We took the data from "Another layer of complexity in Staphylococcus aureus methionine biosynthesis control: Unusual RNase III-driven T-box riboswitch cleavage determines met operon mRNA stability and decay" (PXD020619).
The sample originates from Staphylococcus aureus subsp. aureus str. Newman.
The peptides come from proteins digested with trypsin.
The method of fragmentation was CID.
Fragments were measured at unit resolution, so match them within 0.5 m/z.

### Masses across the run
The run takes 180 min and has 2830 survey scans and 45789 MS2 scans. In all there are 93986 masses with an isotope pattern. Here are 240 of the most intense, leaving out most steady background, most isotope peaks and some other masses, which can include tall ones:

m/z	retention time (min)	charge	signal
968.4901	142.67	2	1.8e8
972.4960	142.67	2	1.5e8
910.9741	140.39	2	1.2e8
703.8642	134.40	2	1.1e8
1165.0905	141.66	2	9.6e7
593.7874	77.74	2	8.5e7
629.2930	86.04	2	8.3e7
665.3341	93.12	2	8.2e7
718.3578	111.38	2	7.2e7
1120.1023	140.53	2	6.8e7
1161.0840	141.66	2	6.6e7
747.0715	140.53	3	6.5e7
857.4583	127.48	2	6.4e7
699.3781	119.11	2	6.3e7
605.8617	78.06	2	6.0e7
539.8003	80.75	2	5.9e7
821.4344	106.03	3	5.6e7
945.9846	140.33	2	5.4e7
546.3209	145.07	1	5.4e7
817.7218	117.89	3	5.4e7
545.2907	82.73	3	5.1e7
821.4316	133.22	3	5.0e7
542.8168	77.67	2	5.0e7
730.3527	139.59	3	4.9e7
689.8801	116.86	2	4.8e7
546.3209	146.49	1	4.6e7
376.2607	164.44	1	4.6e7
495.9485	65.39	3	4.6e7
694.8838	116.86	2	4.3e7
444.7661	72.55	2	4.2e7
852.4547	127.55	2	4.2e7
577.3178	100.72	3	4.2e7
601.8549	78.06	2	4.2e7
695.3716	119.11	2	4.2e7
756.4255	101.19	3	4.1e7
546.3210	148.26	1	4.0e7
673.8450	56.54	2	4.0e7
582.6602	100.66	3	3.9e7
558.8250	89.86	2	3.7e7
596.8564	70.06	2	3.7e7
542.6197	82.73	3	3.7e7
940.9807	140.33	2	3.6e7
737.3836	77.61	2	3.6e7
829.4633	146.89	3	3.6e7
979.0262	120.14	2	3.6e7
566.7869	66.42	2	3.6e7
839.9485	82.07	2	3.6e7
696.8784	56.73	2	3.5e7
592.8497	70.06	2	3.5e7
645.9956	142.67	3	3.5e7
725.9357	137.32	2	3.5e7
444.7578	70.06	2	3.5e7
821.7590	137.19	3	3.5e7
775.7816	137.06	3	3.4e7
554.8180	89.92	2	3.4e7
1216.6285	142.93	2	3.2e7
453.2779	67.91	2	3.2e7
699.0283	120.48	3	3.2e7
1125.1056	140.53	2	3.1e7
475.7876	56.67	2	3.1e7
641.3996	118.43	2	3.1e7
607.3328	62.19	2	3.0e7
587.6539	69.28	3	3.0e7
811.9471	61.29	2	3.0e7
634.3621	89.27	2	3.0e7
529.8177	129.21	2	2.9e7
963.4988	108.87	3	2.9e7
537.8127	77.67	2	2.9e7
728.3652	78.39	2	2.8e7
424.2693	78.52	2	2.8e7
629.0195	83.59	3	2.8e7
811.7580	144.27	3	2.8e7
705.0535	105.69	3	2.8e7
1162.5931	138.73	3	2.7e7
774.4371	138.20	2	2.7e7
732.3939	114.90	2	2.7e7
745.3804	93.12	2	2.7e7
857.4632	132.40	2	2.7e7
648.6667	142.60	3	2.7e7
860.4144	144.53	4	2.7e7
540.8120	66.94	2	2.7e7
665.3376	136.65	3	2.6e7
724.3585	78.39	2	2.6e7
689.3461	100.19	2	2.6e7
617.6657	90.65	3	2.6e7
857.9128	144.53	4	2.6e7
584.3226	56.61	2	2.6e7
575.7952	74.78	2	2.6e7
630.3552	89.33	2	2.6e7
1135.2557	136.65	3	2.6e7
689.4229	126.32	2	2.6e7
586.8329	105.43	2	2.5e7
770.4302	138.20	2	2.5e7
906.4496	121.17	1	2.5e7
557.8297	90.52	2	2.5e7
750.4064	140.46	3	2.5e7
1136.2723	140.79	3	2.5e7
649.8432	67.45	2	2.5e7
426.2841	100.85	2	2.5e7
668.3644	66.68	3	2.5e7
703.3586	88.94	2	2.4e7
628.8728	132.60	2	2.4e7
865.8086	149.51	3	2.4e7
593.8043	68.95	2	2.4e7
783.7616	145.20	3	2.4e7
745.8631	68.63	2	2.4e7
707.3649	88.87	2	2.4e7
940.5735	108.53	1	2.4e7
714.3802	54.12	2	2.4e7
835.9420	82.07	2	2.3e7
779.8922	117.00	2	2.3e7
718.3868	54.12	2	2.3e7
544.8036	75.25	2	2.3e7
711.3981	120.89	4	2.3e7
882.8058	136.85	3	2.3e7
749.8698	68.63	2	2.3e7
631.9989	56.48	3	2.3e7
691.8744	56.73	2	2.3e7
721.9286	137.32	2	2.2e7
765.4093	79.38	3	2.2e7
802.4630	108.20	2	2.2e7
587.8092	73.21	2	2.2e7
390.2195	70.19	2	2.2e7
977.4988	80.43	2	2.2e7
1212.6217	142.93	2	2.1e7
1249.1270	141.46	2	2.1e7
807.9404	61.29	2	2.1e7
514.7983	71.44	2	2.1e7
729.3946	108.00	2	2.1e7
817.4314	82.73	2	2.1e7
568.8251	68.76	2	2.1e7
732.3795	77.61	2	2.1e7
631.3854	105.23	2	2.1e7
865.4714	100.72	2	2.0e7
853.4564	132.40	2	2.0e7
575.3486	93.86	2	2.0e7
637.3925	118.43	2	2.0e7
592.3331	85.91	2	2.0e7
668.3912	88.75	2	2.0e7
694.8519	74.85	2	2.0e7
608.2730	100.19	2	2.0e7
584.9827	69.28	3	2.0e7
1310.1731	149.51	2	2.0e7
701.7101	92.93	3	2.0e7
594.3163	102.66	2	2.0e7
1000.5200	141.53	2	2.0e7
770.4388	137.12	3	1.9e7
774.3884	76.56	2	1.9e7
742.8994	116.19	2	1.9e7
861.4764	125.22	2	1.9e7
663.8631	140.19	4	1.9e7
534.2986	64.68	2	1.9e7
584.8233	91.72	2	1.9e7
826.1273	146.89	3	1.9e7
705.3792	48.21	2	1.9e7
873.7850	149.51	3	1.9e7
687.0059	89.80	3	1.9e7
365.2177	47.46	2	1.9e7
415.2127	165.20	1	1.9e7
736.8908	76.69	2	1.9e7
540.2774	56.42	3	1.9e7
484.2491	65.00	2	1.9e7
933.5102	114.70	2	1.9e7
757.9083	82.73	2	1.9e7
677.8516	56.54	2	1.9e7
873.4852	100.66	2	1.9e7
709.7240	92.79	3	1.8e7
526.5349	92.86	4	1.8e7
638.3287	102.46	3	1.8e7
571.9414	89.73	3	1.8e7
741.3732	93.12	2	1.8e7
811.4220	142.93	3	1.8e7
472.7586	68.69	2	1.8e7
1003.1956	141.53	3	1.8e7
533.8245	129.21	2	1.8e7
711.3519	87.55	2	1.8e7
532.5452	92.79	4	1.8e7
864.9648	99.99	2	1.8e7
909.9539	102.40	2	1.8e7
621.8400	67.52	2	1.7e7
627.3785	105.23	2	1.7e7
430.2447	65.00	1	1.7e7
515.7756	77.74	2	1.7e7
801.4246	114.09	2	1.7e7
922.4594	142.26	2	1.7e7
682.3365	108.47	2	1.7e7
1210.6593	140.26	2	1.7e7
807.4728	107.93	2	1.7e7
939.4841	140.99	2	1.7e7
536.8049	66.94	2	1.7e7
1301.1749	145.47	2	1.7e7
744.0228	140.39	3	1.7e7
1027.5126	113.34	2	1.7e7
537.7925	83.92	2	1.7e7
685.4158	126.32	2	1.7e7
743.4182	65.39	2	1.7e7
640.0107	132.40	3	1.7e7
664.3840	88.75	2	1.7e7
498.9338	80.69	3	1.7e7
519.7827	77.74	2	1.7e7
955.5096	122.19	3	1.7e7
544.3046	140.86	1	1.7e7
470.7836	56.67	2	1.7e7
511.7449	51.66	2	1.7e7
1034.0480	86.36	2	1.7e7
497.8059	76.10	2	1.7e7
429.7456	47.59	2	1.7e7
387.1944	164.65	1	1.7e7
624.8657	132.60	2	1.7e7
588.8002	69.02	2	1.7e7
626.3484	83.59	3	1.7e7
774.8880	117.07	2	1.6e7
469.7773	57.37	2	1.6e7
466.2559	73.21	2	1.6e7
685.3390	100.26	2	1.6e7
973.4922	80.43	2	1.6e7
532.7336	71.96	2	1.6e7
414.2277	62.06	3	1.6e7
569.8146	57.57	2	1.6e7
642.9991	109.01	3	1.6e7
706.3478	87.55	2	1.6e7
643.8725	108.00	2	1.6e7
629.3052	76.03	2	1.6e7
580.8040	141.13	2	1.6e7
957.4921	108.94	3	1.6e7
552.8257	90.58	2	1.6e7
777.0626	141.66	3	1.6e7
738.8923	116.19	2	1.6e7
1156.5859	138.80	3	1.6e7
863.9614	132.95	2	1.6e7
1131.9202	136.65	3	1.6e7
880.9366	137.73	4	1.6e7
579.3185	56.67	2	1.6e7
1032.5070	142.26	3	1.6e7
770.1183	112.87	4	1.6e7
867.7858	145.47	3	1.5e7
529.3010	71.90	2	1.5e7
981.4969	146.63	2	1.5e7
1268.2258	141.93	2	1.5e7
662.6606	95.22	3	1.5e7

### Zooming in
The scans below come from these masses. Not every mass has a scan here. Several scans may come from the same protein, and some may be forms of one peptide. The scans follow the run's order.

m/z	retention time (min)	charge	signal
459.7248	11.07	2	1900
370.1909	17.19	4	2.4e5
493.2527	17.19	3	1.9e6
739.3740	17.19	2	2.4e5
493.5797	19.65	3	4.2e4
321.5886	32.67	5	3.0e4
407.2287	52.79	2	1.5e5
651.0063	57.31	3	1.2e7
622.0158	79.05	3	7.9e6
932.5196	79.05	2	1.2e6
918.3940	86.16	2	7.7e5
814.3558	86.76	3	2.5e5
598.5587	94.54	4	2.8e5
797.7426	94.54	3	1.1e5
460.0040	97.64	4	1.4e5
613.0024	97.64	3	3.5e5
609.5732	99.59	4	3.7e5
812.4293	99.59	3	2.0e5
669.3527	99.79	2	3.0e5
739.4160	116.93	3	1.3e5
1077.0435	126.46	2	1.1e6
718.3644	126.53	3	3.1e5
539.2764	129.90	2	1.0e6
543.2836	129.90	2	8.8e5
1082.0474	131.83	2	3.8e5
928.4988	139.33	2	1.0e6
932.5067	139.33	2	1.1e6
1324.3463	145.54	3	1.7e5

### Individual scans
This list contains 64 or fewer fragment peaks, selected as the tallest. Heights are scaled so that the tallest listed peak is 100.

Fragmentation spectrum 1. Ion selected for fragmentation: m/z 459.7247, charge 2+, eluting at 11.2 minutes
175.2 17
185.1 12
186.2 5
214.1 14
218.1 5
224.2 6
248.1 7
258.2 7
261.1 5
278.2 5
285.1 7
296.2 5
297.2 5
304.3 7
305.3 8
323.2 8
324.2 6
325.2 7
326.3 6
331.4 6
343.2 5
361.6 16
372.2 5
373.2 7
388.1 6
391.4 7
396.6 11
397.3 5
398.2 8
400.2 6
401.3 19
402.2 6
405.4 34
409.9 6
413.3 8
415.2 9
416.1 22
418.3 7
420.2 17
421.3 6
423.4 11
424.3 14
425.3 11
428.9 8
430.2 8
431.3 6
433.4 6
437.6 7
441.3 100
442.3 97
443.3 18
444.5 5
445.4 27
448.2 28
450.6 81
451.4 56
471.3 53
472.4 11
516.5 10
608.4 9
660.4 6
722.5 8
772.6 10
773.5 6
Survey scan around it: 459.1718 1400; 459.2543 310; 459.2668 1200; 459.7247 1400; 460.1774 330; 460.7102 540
Sequence: unassigned

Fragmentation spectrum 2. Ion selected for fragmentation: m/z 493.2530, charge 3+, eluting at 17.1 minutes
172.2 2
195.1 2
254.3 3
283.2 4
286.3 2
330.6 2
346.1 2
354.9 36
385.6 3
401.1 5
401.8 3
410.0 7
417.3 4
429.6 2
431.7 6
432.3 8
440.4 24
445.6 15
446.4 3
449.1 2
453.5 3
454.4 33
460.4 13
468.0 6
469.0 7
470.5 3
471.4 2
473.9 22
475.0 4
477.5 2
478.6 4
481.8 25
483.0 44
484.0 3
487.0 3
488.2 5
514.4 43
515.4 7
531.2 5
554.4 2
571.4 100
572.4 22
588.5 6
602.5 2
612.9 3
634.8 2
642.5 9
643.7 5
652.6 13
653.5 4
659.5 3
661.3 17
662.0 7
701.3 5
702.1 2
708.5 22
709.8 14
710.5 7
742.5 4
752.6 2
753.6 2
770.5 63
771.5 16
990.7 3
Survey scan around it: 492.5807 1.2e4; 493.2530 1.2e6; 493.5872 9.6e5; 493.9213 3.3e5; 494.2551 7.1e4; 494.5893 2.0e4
Sequence: RPYAPGQHGPNQR
Reliability: 99%
From: Small ribosomal subunit protein uS4 (rpsD, A6QHQ3)
Peak assignments: 254.3 b2 | 354.9 y6 2+ or y10 3+ | 445.6 b8-H2O 2+ | 454.4 b8 2+ | 460.4 a4 | 473.9 b9-H2O 2+ | 483.0 b9 2+ | 514.4 y4 | 515.4 y4 isotope | 554.4 y5-NH3 | 571.4 y5 | 572.4 y5 isotope | 588.5 b11 2+ | 612.9 y11 2+ | 642.5 b6 | 643.7 b6 isotope | 652.6 b12 2+ | 661.3 y12 2+ | 708.5 y6 | 770.5 b7 | 771.5 b7 isotope | 990.7 y9

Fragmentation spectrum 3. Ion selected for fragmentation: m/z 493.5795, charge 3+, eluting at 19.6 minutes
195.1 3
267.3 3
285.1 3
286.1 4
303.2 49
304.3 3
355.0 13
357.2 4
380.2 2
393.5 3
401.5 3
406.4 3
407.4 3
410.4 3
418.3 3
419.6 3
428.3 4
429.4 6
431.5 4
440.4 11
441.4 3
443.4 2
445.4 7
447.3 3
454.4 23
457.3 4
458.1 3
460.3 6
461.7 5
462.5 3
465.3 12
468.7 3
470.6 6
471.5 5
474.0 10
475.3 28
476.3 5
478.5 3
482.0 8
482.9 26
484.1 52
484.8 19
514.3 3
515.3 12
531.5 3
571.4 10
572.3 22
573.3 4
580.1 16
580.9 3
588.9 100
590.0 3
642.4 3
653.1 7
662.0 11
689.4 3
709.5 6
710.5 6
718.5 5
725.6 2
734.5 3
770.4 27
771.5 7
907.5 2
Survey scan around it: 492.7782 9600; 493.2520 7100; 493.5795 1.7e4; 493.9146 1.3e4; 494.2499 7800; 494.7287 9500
Relative to scan 2, this peptide measures about 0.98 Da heavier. The peaks in common include that scan's b6, b7, b8 2+, b9 2+ and b11 2+.
Sequence: RPYAPGQHGPN[Deamidated]QR
Reliability: 95%
From: Small ribosomal subunit protein uS4 (rpsD, A6QHQ3)
Peak assignments: 303.2 y2 | 418.3 y3 | 454.4 b8 2+ | 474.0 b9-H2O 2+ | 482.9 b9 2+ | 515.3 y4 | 572.3 y5 | 573.3 y5 isotope | 580.1 b11-H2O 2+ | 588.9 b11 2+ | 642.4 b6 | 662.0 y12 2+ | 709.5 y6 | 770.4 b7 | 771.5 b7 isotope | 907.5 b8

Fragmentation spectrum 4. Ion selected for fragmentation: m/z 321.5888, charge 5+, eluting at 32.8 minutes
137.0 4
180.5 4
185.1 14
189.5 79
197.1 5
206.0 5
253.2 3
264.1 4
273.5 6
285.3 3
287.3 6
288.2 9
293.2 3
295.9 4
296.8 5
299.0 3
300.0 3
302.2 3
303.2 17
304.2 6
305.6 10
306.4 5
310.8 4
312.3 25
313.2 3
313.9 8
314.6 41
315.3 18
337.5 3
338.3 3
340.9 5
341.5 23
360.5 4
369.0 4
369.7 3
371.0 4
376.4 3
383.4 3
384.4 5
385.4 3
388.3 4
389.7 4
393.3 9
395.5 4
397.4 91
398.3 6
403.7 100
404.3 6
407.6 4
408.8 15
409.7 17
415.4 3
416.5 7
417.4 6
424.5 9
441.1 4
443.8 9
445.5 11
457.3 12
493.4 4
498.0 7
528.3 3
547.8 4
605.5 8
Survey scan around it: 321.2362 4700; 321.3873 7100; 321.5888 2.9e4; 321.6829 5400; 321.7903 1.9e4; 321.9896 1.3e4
Sequence: QLVNHGHILVDGK[Label:13C(6)15N(2)]R[Label:13C(6)15N(4)]
Reliability: 90%
From: Small ribosomal subunit protein uS4 (rpsD, A6QHQ3)
Peak assignments: 185.1 y1 | 189.5 y3 2+ | 303.2 y2-H2O | 409.7 y7 2+ or b11 3+

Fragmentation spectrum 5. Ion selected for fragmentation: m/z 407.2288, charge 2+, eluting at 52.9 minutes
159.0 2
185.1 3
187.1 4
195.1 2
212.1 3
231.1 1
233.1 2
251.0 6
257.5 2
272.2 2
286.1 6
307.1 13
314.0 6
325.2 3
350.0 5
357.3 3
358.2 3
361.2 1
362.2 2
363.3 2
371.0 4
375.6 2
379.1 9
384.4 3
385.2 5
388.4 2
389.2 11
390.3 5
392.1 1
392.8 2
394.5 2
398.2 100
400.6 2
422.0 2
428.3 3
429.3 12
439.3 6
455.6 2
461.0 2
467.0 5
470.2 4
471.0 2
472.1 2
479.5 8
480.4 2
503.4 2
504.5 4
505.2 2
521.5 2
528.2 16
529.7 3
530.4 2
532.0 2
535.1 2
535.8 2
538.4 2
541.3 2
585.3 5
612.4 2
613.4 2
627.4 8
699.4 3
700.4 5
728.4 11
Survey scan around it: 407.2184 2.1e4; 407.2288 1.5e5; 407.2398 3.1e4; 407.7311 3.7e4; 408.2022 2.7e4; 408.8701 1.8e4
Sequence: GEVVFPR[Label:13C(6)15N(4)]
Reliability: 99%
From: Methylenetetrahydrofolate--tRNA-(uracil-5-)-methyltransferase TrmFO (trmFO, A6QGF1)
Peak assignments: 185.1 y1 | 187.1 b2 | 286.1 b3 | 379.1 y6 2+ | 385.2 b4 | 398.2 prec-H2O 2+ | 429.3 y3 | 528.2 y4 | 627.4 y5

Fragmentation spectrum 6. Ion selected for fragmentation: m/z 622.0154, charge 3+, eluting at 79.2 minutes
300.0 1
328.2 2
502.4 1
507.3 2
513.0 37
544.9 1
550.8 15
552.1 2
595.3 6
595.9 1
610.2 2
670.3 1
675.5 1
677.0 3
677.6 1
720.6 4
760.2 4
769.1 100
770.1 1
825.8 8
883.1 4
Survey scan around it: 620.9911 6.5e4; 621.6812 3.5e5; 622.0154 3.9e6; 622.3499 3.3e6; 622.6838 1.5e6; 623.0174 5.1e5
Sequence: VDIPSYSVK[Label:13C(6)15N(2)]PGQTISVR[Label:13C(6)15N(4)]
Reliability: 99%
From: Small ribosomal subunit protein uS4 (rpsD, A6QHQ3)
Peak assignments: 513.0 y14 3+ | 550.8 y15 3+ | 595.3 y11 2+ | 677.0 y12 2+ | 720.6 y13 2+ | 760.2 y14-H2O 2+ | 769.1 y14 2+ | 825.8 y15 2+ | 883.1 y16 2+

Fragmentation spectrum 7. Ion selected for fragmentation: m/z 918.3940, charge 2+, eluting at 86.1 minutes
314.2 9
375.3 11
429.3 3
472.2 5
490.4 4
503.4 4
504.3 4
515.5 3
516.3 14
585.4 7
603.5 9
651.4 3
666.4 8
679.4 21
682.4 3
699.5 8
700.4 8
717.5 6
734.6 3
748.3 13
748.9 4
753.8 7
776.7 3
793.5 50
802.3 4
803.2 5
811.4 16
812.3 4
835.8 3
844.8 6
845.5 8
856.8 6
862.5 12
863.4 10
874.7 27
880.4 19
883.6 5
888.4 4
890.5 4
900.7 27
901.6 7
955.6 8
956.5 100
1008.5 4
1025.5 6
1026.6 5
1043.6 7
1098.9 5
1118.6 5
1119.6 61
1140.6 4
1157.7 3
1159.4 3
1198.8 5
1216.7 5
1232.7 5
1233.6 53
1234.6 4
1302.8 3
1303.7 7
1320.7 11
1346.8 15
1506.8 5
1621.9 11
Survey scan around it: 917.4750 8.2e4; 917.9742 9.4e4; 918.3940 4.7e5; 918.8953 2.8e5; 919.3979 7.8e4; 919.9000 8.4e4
Sequence: TIDC[Carbamidomethyl]LNYYNYSDER[Label:13C(6)15N(4)]
Reliability: 99%
From: bis(5'-nucleosyl)-tetraphosphatase (symmetrical) (NWMN_1495, A0A0H3KGS5)
Peak assignments: 314.2 y2 | 429.3 y3 | 472.2 b4-H2O | 490.4 b4 | 516.3 y4 | 585.4 b5-H2O | 603.5 b5 | 679.4 y5 | 699.5 b6-H2O | 700.4 b6-NH3 | 717.5 b6 | 793.5 y6 | 811.4 y12 2+ | 862.5 b7-H2O | 880.4 b7 | 956.5 y7 | 1025.5 b8-H2O | 1043.6 b8 | 1119.6 y8 | 1140.6 b9-NH3 | 1157.7 b9 | 1233.6 y9 | 1234.6 y9 isotope | 1302.8 b10-H2O | 1303.7 b10-NH3 | 1320.7 b10 | 1346.8 y10 | 1506.8 y11 | 1621.9 y12

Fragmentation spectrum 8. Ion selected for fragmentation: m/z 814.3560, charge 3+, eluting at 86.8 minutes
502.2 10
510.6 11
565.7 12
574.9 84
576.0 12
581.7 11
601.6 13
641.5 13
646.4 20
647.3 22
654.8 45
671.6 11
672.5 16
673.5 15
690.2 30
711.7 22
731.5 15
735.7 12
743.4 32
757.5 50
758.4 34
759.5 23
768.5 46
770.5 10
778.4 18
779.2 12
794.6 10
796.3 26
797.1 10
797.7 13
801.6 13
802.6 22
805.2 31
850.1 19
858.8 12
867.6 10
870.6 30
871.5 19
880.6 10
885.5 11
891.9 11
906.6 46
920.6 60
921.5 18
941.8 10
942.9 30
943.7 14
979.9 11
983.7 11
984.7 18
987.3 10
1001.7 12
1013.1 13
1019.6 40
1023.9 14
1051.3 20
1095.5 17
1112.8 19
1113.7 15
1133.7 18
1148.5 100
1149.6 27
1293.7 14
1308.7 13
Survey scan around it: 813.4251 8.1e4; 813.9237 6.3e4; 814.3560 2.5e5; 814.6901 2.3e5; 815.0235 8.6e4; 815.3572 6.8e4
Sequence: YDK[Label:13C(6)15N(2)]GEAAYLNC[Carbamidomethyl]PMTEDEFNR[Label:13C(6)15N(4)]
Reliability: 99%
From: Methylenetetrahydrofolate--tRNA-(uracil-5-)-methyltransferase TrmFO (trmFO, A6QGF1)
Peak assignments: 574.9 y9 2+ | 647.3 b11 2+ | 654.8 y10 2+ | 690.2 y5 | 711.7 y11 2+ | 743.4 b7 | 768.5 y12 2+ | 850.1 y13 2+ | 867.6 b15-H2O 2+ | 885.5 y14 2+ | 906.6 b8 | 920.6 y7 | 921.5 y7 isotope | 1019.6 b9 | 1051.3 y8 | 1133.7 b10 | 1148.5 y9 | 1149.6 y9 isotope | 1293.7 b11 | 1308.7 y10

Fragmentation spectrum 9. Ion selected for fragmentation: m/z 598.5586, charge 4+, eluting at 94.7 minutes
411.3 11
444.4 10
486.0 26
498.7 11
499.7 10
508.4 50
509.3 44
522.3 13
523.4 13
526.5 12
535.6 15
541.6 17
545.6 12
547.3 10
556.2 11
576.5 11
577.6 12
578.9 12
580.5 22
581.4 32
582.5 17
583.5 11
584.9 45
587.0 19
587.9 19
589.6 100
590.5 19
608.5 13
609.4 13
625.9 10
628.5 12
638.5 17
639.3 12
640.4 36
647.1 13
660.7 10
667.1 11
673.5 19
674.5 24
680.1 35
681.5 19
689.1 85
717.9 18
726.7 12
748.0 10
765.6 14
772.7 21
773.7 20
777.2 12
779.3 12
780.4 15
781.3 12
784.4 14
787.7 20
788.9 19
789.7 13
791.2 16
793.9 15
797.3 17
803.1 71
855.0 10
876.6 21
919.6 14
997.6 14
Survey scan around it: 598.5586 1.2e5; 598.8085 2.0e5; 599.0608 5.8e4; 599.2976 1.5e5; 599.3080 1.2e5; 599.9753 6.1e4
Sequence: LGIVHTPHGSFETPMFMPVGTK[Label:13C(6)15N(2)]
Reliability: 85%
From: Queuine tRNA-ribosyltransferase (tgt, A6QHI1)
Peak assignments: 508.4 y9 2+ | 584.9 b16 3+ | 638.5 b12 2+ | 640.4 y6 | 680.1 b13-H2O 2+ | 689.1 b13 2+ | 803.1 b15 2+ | 876.6 b16 2+

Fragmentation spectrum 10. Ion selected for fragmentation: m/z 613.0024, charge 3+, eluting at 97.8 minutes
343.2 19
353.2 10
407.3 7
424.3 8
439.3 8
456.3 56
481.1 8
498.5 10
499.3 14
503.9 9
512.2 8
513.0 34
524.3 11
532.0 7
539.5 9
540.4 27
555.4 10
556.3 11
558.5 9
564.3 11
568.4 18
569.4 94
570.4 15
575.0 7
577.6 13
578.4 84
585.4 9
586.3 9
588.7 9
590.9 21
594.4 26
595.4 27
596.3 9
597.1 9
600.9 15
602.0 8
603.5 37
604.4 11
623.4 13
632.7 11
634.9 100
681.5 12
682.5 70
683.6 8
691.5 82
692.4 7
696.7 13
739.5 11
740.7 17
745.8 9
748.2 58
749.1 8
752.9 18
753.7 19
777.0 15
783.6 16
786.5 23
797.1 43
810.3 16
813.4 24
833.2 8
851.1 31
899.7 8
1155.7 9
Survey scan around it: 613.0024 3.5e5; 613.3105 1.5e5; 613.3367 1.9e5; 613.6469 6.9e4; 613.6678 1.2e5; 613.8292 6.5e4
Sequence: K[Label:13C(6)15N(2)]FGVHGENFMILLASR[Label:13C(6)15N(4)]
Reliability: 99%
From: Small ribosomal subunit protein uS4 (rpsD, A6QHQ3)
Peak assignments: 343.2 y3 | 407.3 y7 2+ | 439.3 b8 2+ or y4-NH3 | 456.3 y4 | 481.1 y8 2+ | 503.9 b9-H2O 2+ | 513.0 b9 2+ | 569.4 y5 | 570.4 y5 isotope | 578.4 b10 2+ | 634.9 b11 2+ | 682.5 y6 | 683.6 y6 isotope | 691.5 b12 2+ | 748.2 b13 2+ | 783.6 b14 2+ | 813.4 y7 | 851.1 y15 2+

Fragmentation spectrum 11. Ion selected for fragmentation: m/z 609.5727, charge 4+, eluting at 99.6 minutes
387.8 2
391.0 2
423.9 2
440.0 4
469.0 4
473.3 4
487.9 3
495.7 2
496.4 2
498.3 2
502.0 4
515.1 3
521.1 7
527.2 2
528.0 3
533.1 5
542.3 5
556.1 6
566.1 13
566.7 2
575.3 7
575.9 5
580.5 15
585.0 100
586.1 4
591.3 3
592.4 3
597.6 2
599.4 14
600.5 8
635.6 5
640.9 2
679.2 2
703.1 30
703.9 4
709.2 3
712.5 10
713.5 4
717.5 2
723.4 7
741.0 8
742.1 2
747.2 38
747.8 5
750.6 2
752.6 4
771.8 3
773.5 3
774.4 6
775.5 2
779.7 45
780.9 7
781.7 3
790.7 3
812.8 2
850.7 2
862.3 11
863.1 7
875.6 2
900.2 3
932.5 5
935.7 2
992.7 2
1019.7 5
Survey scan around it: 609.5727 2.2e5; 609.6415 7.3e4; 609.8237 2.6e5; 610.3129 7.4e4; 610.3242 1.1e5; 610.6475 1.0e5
Sequence: VPAGGALAVDR[Label:13C(6)15N(4)]HDFSGYITETLK[Label:13C(6)15N(2)]
Reliability: 99%
From: Methylenetetrahydrofolate--tRNA-(uracil-5-)-methyltransferase TrmFO (trmFO, A6QGF1)
Peak assignments: 498.3 y4 | 599.4 y5 | 712.5 y6 | 713.5 y6 isotope | 747.2 y21 3+ | 779.7 y22 3+ | 862.3 b17 2+ | 875.6 y7 | 932.5 y8

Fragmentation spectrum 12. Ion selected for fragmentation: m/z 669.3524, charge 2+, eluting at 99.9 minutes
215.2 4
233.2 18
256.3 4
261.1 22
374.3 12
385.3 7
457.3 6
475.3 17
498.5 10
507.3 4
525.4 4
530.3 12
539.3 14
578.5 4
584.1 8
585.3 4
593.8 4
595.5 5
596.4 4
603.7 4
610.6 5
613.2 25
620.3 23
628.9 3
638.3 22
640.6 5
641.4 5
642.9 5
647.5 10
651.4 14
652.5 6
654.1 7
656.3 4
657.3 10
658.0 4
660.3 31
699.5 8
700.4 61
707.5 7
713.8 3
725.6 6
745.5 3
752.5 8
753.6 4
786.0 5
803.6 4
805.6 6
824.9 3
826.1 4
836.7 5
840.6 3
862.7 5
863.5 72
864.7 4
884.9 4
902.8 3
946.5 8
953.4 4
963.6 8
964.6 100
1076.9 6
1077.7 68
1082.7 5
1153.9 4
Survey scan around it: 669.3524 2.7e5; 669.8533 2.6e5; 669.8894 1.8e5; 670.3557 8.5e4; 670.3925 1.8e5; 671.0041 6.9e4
Sequence: LFITYSDIEAR[Label:13C(6)15N(4)]
Reliability: 99%
From: Adapter protein MecA (mecA, A6QFK8)
Peak assignments: 233.2 a2 | 256.3 y2 | 261.1 b2 | 374.3 b3 | 385.3 y3 | 457.3 b4-H2O | 475.3 b4 | 498.5 y4 | 530.3 y9-H2O 2+ | 539.3 y9 2+ | 595.5 y5-H2O | 613.2 y10 2+ or y5 | 620.3 b5-H2O | 638.3 b5 | 660.3 prec-H2O 2+ | 700.4 y6 | 707.5 b6-H2O | 725.6 b6 | 840.6 b7 | 863.5 y7 | 864.7 y7 isotope | 946.5 y8-H2O | 953.4 b8 | 964.6 y8 | 1077.7 y9 | 1082.7 b9

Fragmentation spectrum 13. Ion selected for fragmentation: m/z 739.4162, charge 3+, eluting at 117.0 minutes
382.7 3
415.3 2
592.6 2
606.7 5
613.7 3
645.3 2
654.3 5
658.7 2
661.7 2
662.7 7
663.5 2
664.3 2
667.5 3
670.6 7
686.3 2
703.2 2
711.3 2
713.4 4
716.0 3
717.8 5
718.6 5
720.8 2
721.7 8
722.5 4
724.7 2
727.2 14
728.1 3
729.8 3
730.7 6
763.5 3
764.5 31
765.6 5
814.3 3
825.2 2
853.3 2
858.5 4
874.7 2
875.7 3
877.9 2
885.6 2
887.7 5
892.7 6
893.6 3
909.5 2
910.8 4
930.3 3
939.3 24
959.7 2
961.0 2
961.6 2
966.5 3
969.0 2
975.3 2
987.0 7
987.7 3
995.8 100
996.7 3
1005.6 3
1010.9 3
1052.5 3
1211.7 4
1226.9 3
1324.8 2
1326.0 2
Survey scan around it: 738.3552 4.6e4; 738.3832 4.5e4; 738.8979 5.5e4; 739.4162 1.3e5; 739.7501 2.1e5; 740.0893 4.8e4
Sequence: IILGNTYHLWLQPGNDIIK[Label:13C(6)15N(2)]
Reliability: 99%
From: Queuine tRNA-ribosyltransferase (tgt, A6QHI1)
Peak assignments: 667.5 y6 | 721.7 y12 2+ | 727.2 b12 2+ | 764.5 y7 | 765.6 y7 isotope | 892.7 y8 | 893.6 y8 isotope | 910.8 y15 2+ | 939.3 y16 2+ | 995.8 y17 2+ | 1005.6 y9 | 1211.7 b10 | 1324.8 b11 | 1326.0 b11 isotope

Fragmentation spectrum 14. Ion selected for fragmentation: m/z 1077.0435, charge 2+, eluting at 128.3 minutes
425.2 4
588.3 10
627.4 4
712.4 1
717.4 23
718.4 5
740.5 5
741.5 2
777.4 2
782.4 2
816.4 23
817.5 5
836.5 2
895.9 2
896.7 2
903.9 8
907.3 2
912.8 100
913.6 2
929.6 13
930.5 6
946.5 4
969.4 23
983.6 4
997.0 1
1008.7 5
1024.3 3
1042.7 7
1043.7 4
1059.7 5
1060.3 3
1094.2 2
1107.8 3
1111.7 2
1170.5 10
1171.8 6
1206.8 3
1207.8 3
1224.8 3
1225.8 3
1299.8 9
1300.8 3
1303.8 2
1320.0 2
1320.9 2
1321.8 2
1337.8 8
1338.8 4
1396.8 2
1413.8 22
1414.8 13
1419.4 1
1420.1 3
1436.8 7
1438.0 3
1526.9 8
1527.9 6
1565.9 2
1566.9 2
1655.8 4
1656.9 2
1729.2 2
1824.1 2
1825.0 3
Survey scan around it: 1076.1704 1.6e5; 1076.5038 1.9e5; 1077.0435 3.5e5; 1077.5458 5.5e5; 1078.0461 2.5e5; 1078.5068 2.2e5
Sequence: SELPAEINEQLIVEYYSR
Reliability: 99%
From: Small ribosomal subunit protein uS4 (rpsD, A6QHQ3)
Peak assignments: 425.2 y3 | 588.3 y4 | 627.4 b6 | 717.4 y5 | 718.4 y5 isotope | 740.5 b7 | 741.5 b7 isotope | 816.4 y6 | 817.5 y6 isotope | 836.5 b8-H2O | 912.8 y15 2+ | 929.6 y7 | 930.5 y7 isotope | 969.4 y16 2+ | 983.6 b9 | 1042.7 y8 | 1043.7 y8 isotope | 1111.7 b10 | 1170.5 y9 | 1206.8 b11-H2O | 1207.8 b11-NH3 | 1224.8 b11 | 1225.8 b11 isotope | 1299.8 y10 | 1300.8 y10 isotope | 1337.8 b12 | 1338.8 b12 isotope | 1396.8 y11-NH3 | 1413.8 y11 | 1414.8 y11 isotope | 1436.8 b13 | 1526.9 y12 | 1527.9 y12 isotope | 1565.9 b14 | 1566.9 b14 isotope | 1655.8 y13 | 1656.9 y13 isotope | 1824.1 y15 | 1825.0 y15 isotope

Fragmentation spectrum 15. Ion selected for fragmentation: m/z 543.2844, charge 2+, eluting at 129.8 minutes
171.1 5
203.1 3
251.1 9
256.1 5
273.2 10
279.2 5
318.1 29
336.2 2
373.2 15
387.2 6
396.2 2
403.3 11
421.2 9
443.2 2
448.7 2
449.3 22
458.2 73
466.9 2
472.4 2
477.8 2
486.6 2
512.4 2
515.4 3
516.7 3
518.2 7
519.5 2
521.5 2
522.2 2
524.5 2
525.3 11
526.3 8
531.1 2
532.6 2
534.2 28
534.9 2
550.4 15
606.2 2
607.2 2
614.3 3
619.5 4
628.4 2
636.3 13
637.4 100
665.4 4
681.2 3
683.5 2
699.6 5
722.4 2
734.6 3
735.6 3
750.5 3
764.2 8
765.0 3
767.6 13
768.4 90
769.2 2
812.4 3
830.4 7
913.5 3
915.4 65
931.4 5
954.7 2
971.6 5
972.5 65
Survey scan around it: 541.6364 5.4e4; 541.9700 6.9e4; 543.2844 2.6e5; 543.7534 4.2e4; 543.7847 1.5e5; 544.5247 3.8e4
Sequence: LGFMSFFTK[Label:13C(6)15N(2)]
Reliability: 99%
From: Dihydrolipoyllysine-residue succinyltransferase component of 2-oxoglutarate dehydrogenase complex (odhB, Q99U75)
Peak assignments: 171.1 b2 | 256.1 y2 | 318.1 b3 | 403.3 y3 | 421.2 a4 | 449.3 b4 | 458.2 y7 2+ | 518.2 b5-H2O | 534.2 prec-H2O 2+ | 550.4 y4 | 637.4 y5 | 665.4 b6-H2O | 768.4 y6 | 812.4 b7-H2O | 830.4 b7 | 913.5 b8-H2O | 915.4 y7 | 931.4 b8 | 972.5 y8

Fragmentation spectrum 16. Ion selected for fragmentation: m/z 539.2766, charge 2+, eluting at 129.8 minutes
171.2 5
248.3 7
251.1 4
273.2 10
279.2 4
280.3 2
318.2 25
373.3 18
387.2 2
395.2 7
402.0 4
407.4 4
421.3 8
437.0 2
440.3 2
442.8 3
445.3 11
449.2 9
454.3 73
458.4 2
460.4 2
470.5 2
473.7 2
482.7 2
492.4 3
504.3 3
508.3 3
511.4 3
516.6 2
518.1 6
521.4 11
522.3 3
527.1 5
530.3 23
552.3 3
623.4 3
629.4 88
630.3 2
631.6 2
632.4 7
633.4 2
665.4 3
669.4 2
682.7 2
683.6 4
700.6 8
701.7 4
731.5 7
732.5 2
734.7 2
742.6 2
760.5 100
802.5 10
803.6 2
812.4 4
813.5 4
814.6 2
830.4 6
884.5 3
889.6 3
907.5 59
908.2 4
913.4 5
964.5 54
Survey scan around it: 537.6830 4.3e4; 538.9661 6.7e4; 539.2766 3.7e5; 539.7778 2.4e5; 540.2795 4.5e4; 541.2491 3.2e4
Relative to scan 15, the neutral mass is about 8.02 Da lighter. Recurring here: that scan's b2, b3, b4 and b7. Shifted by that mass: that scan's y2 to 248.3, y3 to 395.2, y5 to 629.4, y6 to 760.5, y7 to 907.5.
Sequence: LGFMSFFTK
Reliability: 99%
From: Dihydrolipoyllysine-residue succinyltransferase component of 2-oxoglutarate dehydrogenase complex (odhB, Q99U75)
Peak assignments: 171.2 b2 | 248.3 y2 | 318.2 b3 | 395.2 y3 | 421.3 a4 | 445.3 y7-H2O 2+ | 449.2 b4 | 454.3 y7 2+ | 530.3 prec-H2O 2+ | 629.4 y5 | 630.3 y5 isotope | 665.4 b6-H2O | 760.5 y6 | 802.5 a7 | 812.4 b7-H2O | 830.4 b7 | 907.5 y7 | 913.4 b8-H2O | 964.5 y8

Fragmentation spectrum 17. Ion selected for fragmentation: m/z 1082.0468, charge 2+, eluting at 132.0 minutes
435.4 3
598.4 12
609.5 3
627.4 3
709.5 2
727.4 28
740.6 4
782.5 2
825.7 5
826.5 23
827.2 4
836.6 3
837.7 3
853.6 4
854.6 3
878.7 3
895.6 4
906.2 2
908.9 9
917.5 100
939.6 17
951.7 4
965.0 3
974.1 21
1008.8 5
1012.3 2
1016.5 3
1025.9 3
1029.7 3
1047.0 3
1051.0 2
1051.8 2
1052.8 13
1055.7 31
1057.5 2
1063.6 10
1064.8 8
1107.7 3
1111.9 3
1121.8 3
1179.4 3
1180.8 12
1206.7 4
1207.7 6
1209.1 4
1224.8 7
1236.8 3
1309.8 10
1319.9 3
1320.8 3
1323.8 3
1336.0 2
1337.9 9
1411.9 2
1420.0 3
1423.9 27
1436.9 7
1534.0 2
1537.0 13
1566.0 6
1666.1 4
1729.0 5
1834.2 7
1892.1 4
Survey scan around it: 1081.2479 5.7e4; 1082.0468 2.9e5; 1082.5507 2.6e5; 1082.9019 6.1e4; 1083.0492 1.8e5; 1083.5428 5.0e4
Compared with scan 14, this peptide measures about 10.01 Da heavier. The peaks in common include scan 14's b6, b7, b11, b12, b13 and b14. Shifted by that mass: that scan's y3 to 435.4, y4 to 598.4, y5 to 727.4, y6 to 826.5, y7 to 939.6.
Sequence: SELPAEINEQLIVEYYSR[Label:13C(6)15N(4)]
Reliability: 99%
From: Small ribosomal subunit protein uS4 (rpsD, A6QHQ3)
Peak assignments: 435.4 y3 | 598.4 y4 | 609.5 b6-H2O | 627.4 b6 | 709.5 y5-H2O | 727.4 y5 | 740.6 b7 | 826.5 y6 | 836.6 b8-H2O | 917.5 y15 2+ | 939.6 y7 | 974.1 y16 2+ | 1052.8 y8 | 1180.8 y9 | 1206.7 b11-H2O | 1207.7 b11-NH3 | 1224.8 b11 | 1309.8 y10 | 1319.9 b12-H2O | 1337.9 b12 | 1420.0 b13-NH3 | 1423.9 y11 | 1436.9 b13 | 1537.0 y12 | 1566.0 b14 | 1666.1 y13 | 1729.0 b15 | 1834.2 y15 | 1892.1 b16

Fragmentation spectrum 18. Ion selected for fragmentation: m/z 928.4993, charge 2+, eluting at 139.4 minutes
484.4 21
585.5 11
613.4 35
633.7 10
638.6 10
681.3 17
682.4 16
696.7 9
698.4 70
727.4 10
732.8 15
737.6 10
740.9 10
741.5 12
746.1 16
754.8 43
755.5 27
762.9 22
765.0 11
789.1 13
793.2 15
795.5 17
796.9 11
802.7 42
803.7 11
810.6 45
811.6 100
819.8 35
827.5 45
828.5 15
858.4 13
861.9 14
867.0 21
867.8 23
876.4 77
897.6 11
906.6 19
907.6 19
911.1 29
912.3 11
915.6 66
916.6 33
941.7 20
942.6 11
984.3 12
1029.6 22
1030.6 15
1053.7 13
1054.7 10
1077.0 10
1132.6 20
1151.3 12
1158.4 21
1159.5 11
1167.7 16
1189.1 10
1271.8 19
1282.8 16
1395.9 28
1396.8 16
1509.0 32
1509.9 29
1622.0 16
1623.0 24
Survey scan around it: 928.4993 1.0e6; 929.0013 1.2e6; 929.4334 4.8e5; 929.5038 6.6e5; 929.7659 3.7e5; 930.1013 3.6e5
Sequence: TIKELIENPEDLLLES
Reliability: 99%
From: Dihydrolipoyllysine-residue succinyltransferase component of 2-oxoglutarate dehydrogenase complex (odhB, Q99U75)
Peak assignments: 585.5 b5 | 698.4 b12 2+ or b6 | 810.6 b7-NH3 | 811.6 b14 2+ | 827.5 b7 | 828.5 b7 isotope | 876.4 b15 2+ | 915.6 y8 | 916.6 y8 isotope | 941.7 b8 | 942.6 b8 isotope | 1029.6 y9 | 1030.6 y9 isotope | 1167.7 b10 | 1271.8 y11 | 1282.8 b11 | 1395.9 b12 | 1396.8 b12 isotope | 1509.0 b13 | 1509.9 b13 isotope | 1622.0 b14

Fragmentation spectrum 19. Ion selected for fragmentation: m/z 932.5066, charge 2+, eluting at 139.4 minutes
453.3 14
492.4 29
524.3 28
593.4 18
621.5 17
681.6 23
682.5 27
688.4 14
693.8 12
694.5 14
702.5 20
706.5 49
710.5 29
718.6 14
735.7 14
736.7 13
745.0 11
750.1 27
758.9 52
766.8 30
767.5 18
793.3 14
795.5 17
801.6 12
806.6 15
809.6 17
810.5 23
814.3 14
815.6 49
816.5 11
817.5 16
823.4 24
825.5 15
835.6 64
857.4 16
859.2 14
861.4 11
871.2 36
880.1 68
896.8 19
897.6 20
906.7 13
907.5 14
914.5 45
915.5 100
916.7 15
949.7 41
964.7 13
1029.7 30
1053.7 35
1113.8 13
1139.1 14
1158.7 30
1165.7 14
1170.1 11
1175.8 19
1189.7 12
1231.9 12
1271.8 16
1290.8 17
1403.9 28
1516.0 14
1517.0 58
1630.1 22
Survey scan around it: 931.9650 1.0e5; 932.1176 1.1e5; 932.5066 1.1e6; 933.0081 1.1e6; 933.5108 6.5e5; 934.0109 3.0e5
Relative to scan 18, the neutral mass is about 8.01 Da heavier. The peaks in common include scan 18's y8, y9 and y11. Shifted by that mass: scan 18's b5 to 593.4, b7 to 835.6, b8 to 949.7, b10 to 1175.8, b11 to 1290.8.
Sequence: TIK[Label:13C(6)15N(2)]ELIENPEDLLLES
Reliability: 99%
From: Dihydrolipoyllysine-residue succinyltransferase component of 2-oxoglutarate dehydrogenase complex (odhB, Q99U75)
Peak assignments: 593.4 b5 | 702.5 b12 2+ | 706.5 b6 | 815.6 b14 2+ | 817.5 b7-H2O | 825.5 y14 2+ | 835.6 b7 | 880.1 b15 2+ | 897.6 y8-H2O | 915.5 y8 | 949.7 b8 | 1029.7 y9 | 1158.7 y10 | 1175.8 b10 | 1271.8 y11 | 1290.8 b11 | 1403.9 b12 | 1517.0 b13 | 1630.1 b14

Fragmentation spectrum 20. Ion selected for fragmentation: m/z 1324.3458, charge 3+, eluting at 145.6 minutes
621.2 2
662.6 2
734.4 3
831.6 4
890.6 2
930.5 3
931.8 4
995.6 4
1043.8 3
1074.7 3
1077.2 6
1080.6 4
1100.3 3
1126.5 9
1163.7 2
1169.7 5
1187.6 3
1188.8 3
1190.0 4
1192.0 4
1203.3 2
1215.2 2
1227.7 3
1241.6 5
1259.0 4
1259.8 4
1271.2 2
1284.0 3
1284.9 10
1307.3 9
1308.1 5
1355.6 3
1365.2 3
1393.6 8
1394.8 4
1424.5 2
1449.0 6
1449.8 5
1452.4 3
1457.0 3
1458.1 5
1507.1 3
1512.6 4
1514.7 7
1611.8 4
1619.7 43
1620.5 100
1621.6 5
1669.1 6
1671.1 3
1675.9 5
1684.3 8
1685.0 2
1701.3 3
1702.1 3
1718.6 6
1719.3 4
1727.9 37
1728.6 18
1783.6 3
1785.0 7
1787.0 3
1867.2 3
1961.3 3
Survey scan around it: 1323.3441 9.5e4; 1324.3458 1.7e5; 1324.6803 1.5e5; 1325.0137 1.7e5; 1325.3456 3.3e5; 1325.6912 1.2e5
Sequence: YELISQPNIQFAGQMTGVEGYVESAASGLVAGINLAHK[Label:13C(6)15N(2)]
Reliability: 90%
From: Methylenetetrahydrofolate--tRNA-(uracil-5-)-methyltransferase TrmFO (trmFO, A6QGF1)
Peak assignments: 734.4 b6 | 930.5 y9 | 1043.8 y10 | 1126.5 y23 2+ | 1187.6 y12 | 1619.7 y32 2+ | 1783.6 y35 2+

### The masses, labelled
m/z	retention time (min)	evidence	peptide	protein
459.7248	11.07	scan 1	unknown	-
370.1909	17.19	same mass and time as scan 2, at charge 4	RPYAPGQHGPNQR	rpsD
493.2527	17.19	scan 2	RPYAPGQHGPNQR	rpsD
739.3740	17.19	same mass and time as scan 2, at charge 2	RPYAPGQHGPNQR	rpsD
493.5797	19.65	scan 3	RPYAPGQHGPN[Deamidated]QR	rpsD
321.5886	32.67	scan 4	QLVNHGHILVDGK[Label:13C(6)15N(2)]R[Label:13C(6)15N(4)]	rpsD
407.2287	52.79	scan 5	GEVVFPR[Label:13C(6)15N(4)]	trmFO
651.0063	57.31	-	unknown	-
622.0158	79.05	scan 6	VDIPSYSVK[Label:13C(6)15N(2)]PGQTISVR[Label:13C(6)15N(4)]	rpsD
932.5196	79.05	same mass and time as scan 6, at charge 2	VDIPSYSVK[Label:13C(6)15N(2)]PGQTISVR[Label:13C(6)15N(4)]	rpsD
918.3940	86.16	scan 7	TIDC[Carbamidomethyl]LNYYNYSDER[Label:13C(6)15N(4)]	bis(5'-nucleosyl)-tetraphosphatase (symmetrical) (A0A0H3KGS5)
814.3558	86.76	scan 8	YDK[Label:13C(6)15N(2)]GEAAYLNC[Carbamidomethyl]PMTEDEFNR[Label:13C(6)15N(4)]	trmFO
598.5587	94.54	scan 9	LGIVHTPHGSFETPMFMPVGTK[Label:13C(6)15N(2)]	tgt
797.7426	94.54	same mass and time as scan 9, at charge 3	LGIVHTPHGSFETPMFMPVGTK[Label:13C(6)15N(2)]	tgt
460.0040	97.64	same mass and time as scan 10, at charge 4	K[Label:13C(6)15N(2)]FGVHGENFMILLASR[Label:13C(6)15N(4)]	rpsD
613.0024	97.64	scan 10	K[Label:13C(6)15N(2)]FGVHGENFMILLASR[Label:13C(6)15N(4)]	rpsD
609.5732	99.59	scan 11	VPAGGALAVDR[Label:13C(6)15N(4)]HDFSGYITETLK[Label:13C(6)15N(2)]	trmFO
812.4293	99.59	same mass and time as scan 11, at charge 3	VPAGGALAVDR[Label:13C(6)15N(4)]HDFSGYITETLK[Label:13C(6)15N(2)]	trmFO
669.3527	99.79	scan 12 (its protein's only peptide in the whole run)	LFITYSDIEAR[Label:13C(6)15N(4)]	mecA (rests on one peptide)
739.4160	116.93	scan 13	IILGNTYHLWLQPGNDIIK[Label:13C(6)15N(2)]	tgt
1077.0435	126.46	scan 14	SELPAEINEQLIVEYYSR	rpsD
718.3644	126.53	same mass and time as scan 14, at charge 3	SELPAEINEQLIVEYYSR	rpsD
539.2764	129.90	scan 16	LGFMSFFTK	odhB
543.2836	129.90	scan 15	LGFMSFFTK[Label:13C(6)15N(2)]	odhB
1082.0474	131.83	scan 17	SELPAEINEQLIVEYYSR[Label:13C(6)15N(4)]	rpsD
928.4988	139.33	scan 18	TIKELIENPEDLLLES	odhB
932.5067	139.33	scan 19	TIK[Label:13C(6)15N(2)]ELIENPEDLLLES	odhB
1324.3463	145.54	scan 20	YELISQPNIQFAGQMTGVEGYVESAASGLVAGINLAHK[Label:13C(6)15N(2)]	trmFO

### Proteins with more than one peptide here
- Scans 2, 3, 4, 6, 10, 14 and 17: 5 peptides of Small ribosomal subunit protein uS4 (rpsD, A6QHQ3). These scans cover residues 29-41, 78-93, 112-142 and 183-200 of its 200 residues.
- Scans 5, 8, 11 and 20: 4 peptides of Methylenetetrahydrofolate--tRNA-(uracil-5-)-methyltransferase TrmFO (trmFO, A6QGF1). These scans cover residues 88-110, 181-200, 325-362 and 367-373 of its 435 residues.
- Scans 9 and 13: 2 peptides of Queuine tRNA-ribosyltransferase (tgt, A6QHI1). These scans cover residues 19-40 and 58-76 of its 379 residues.
- Scans 15, 16, 18 and 19: 2 peptides of Dihydrolipoyllysine-residue succinyltransferase component of 2-oxoglutarate dehydrogenase complex (odhB, Q99U75). These scans cover residues 248-256 and 407-422 of its 422 residues.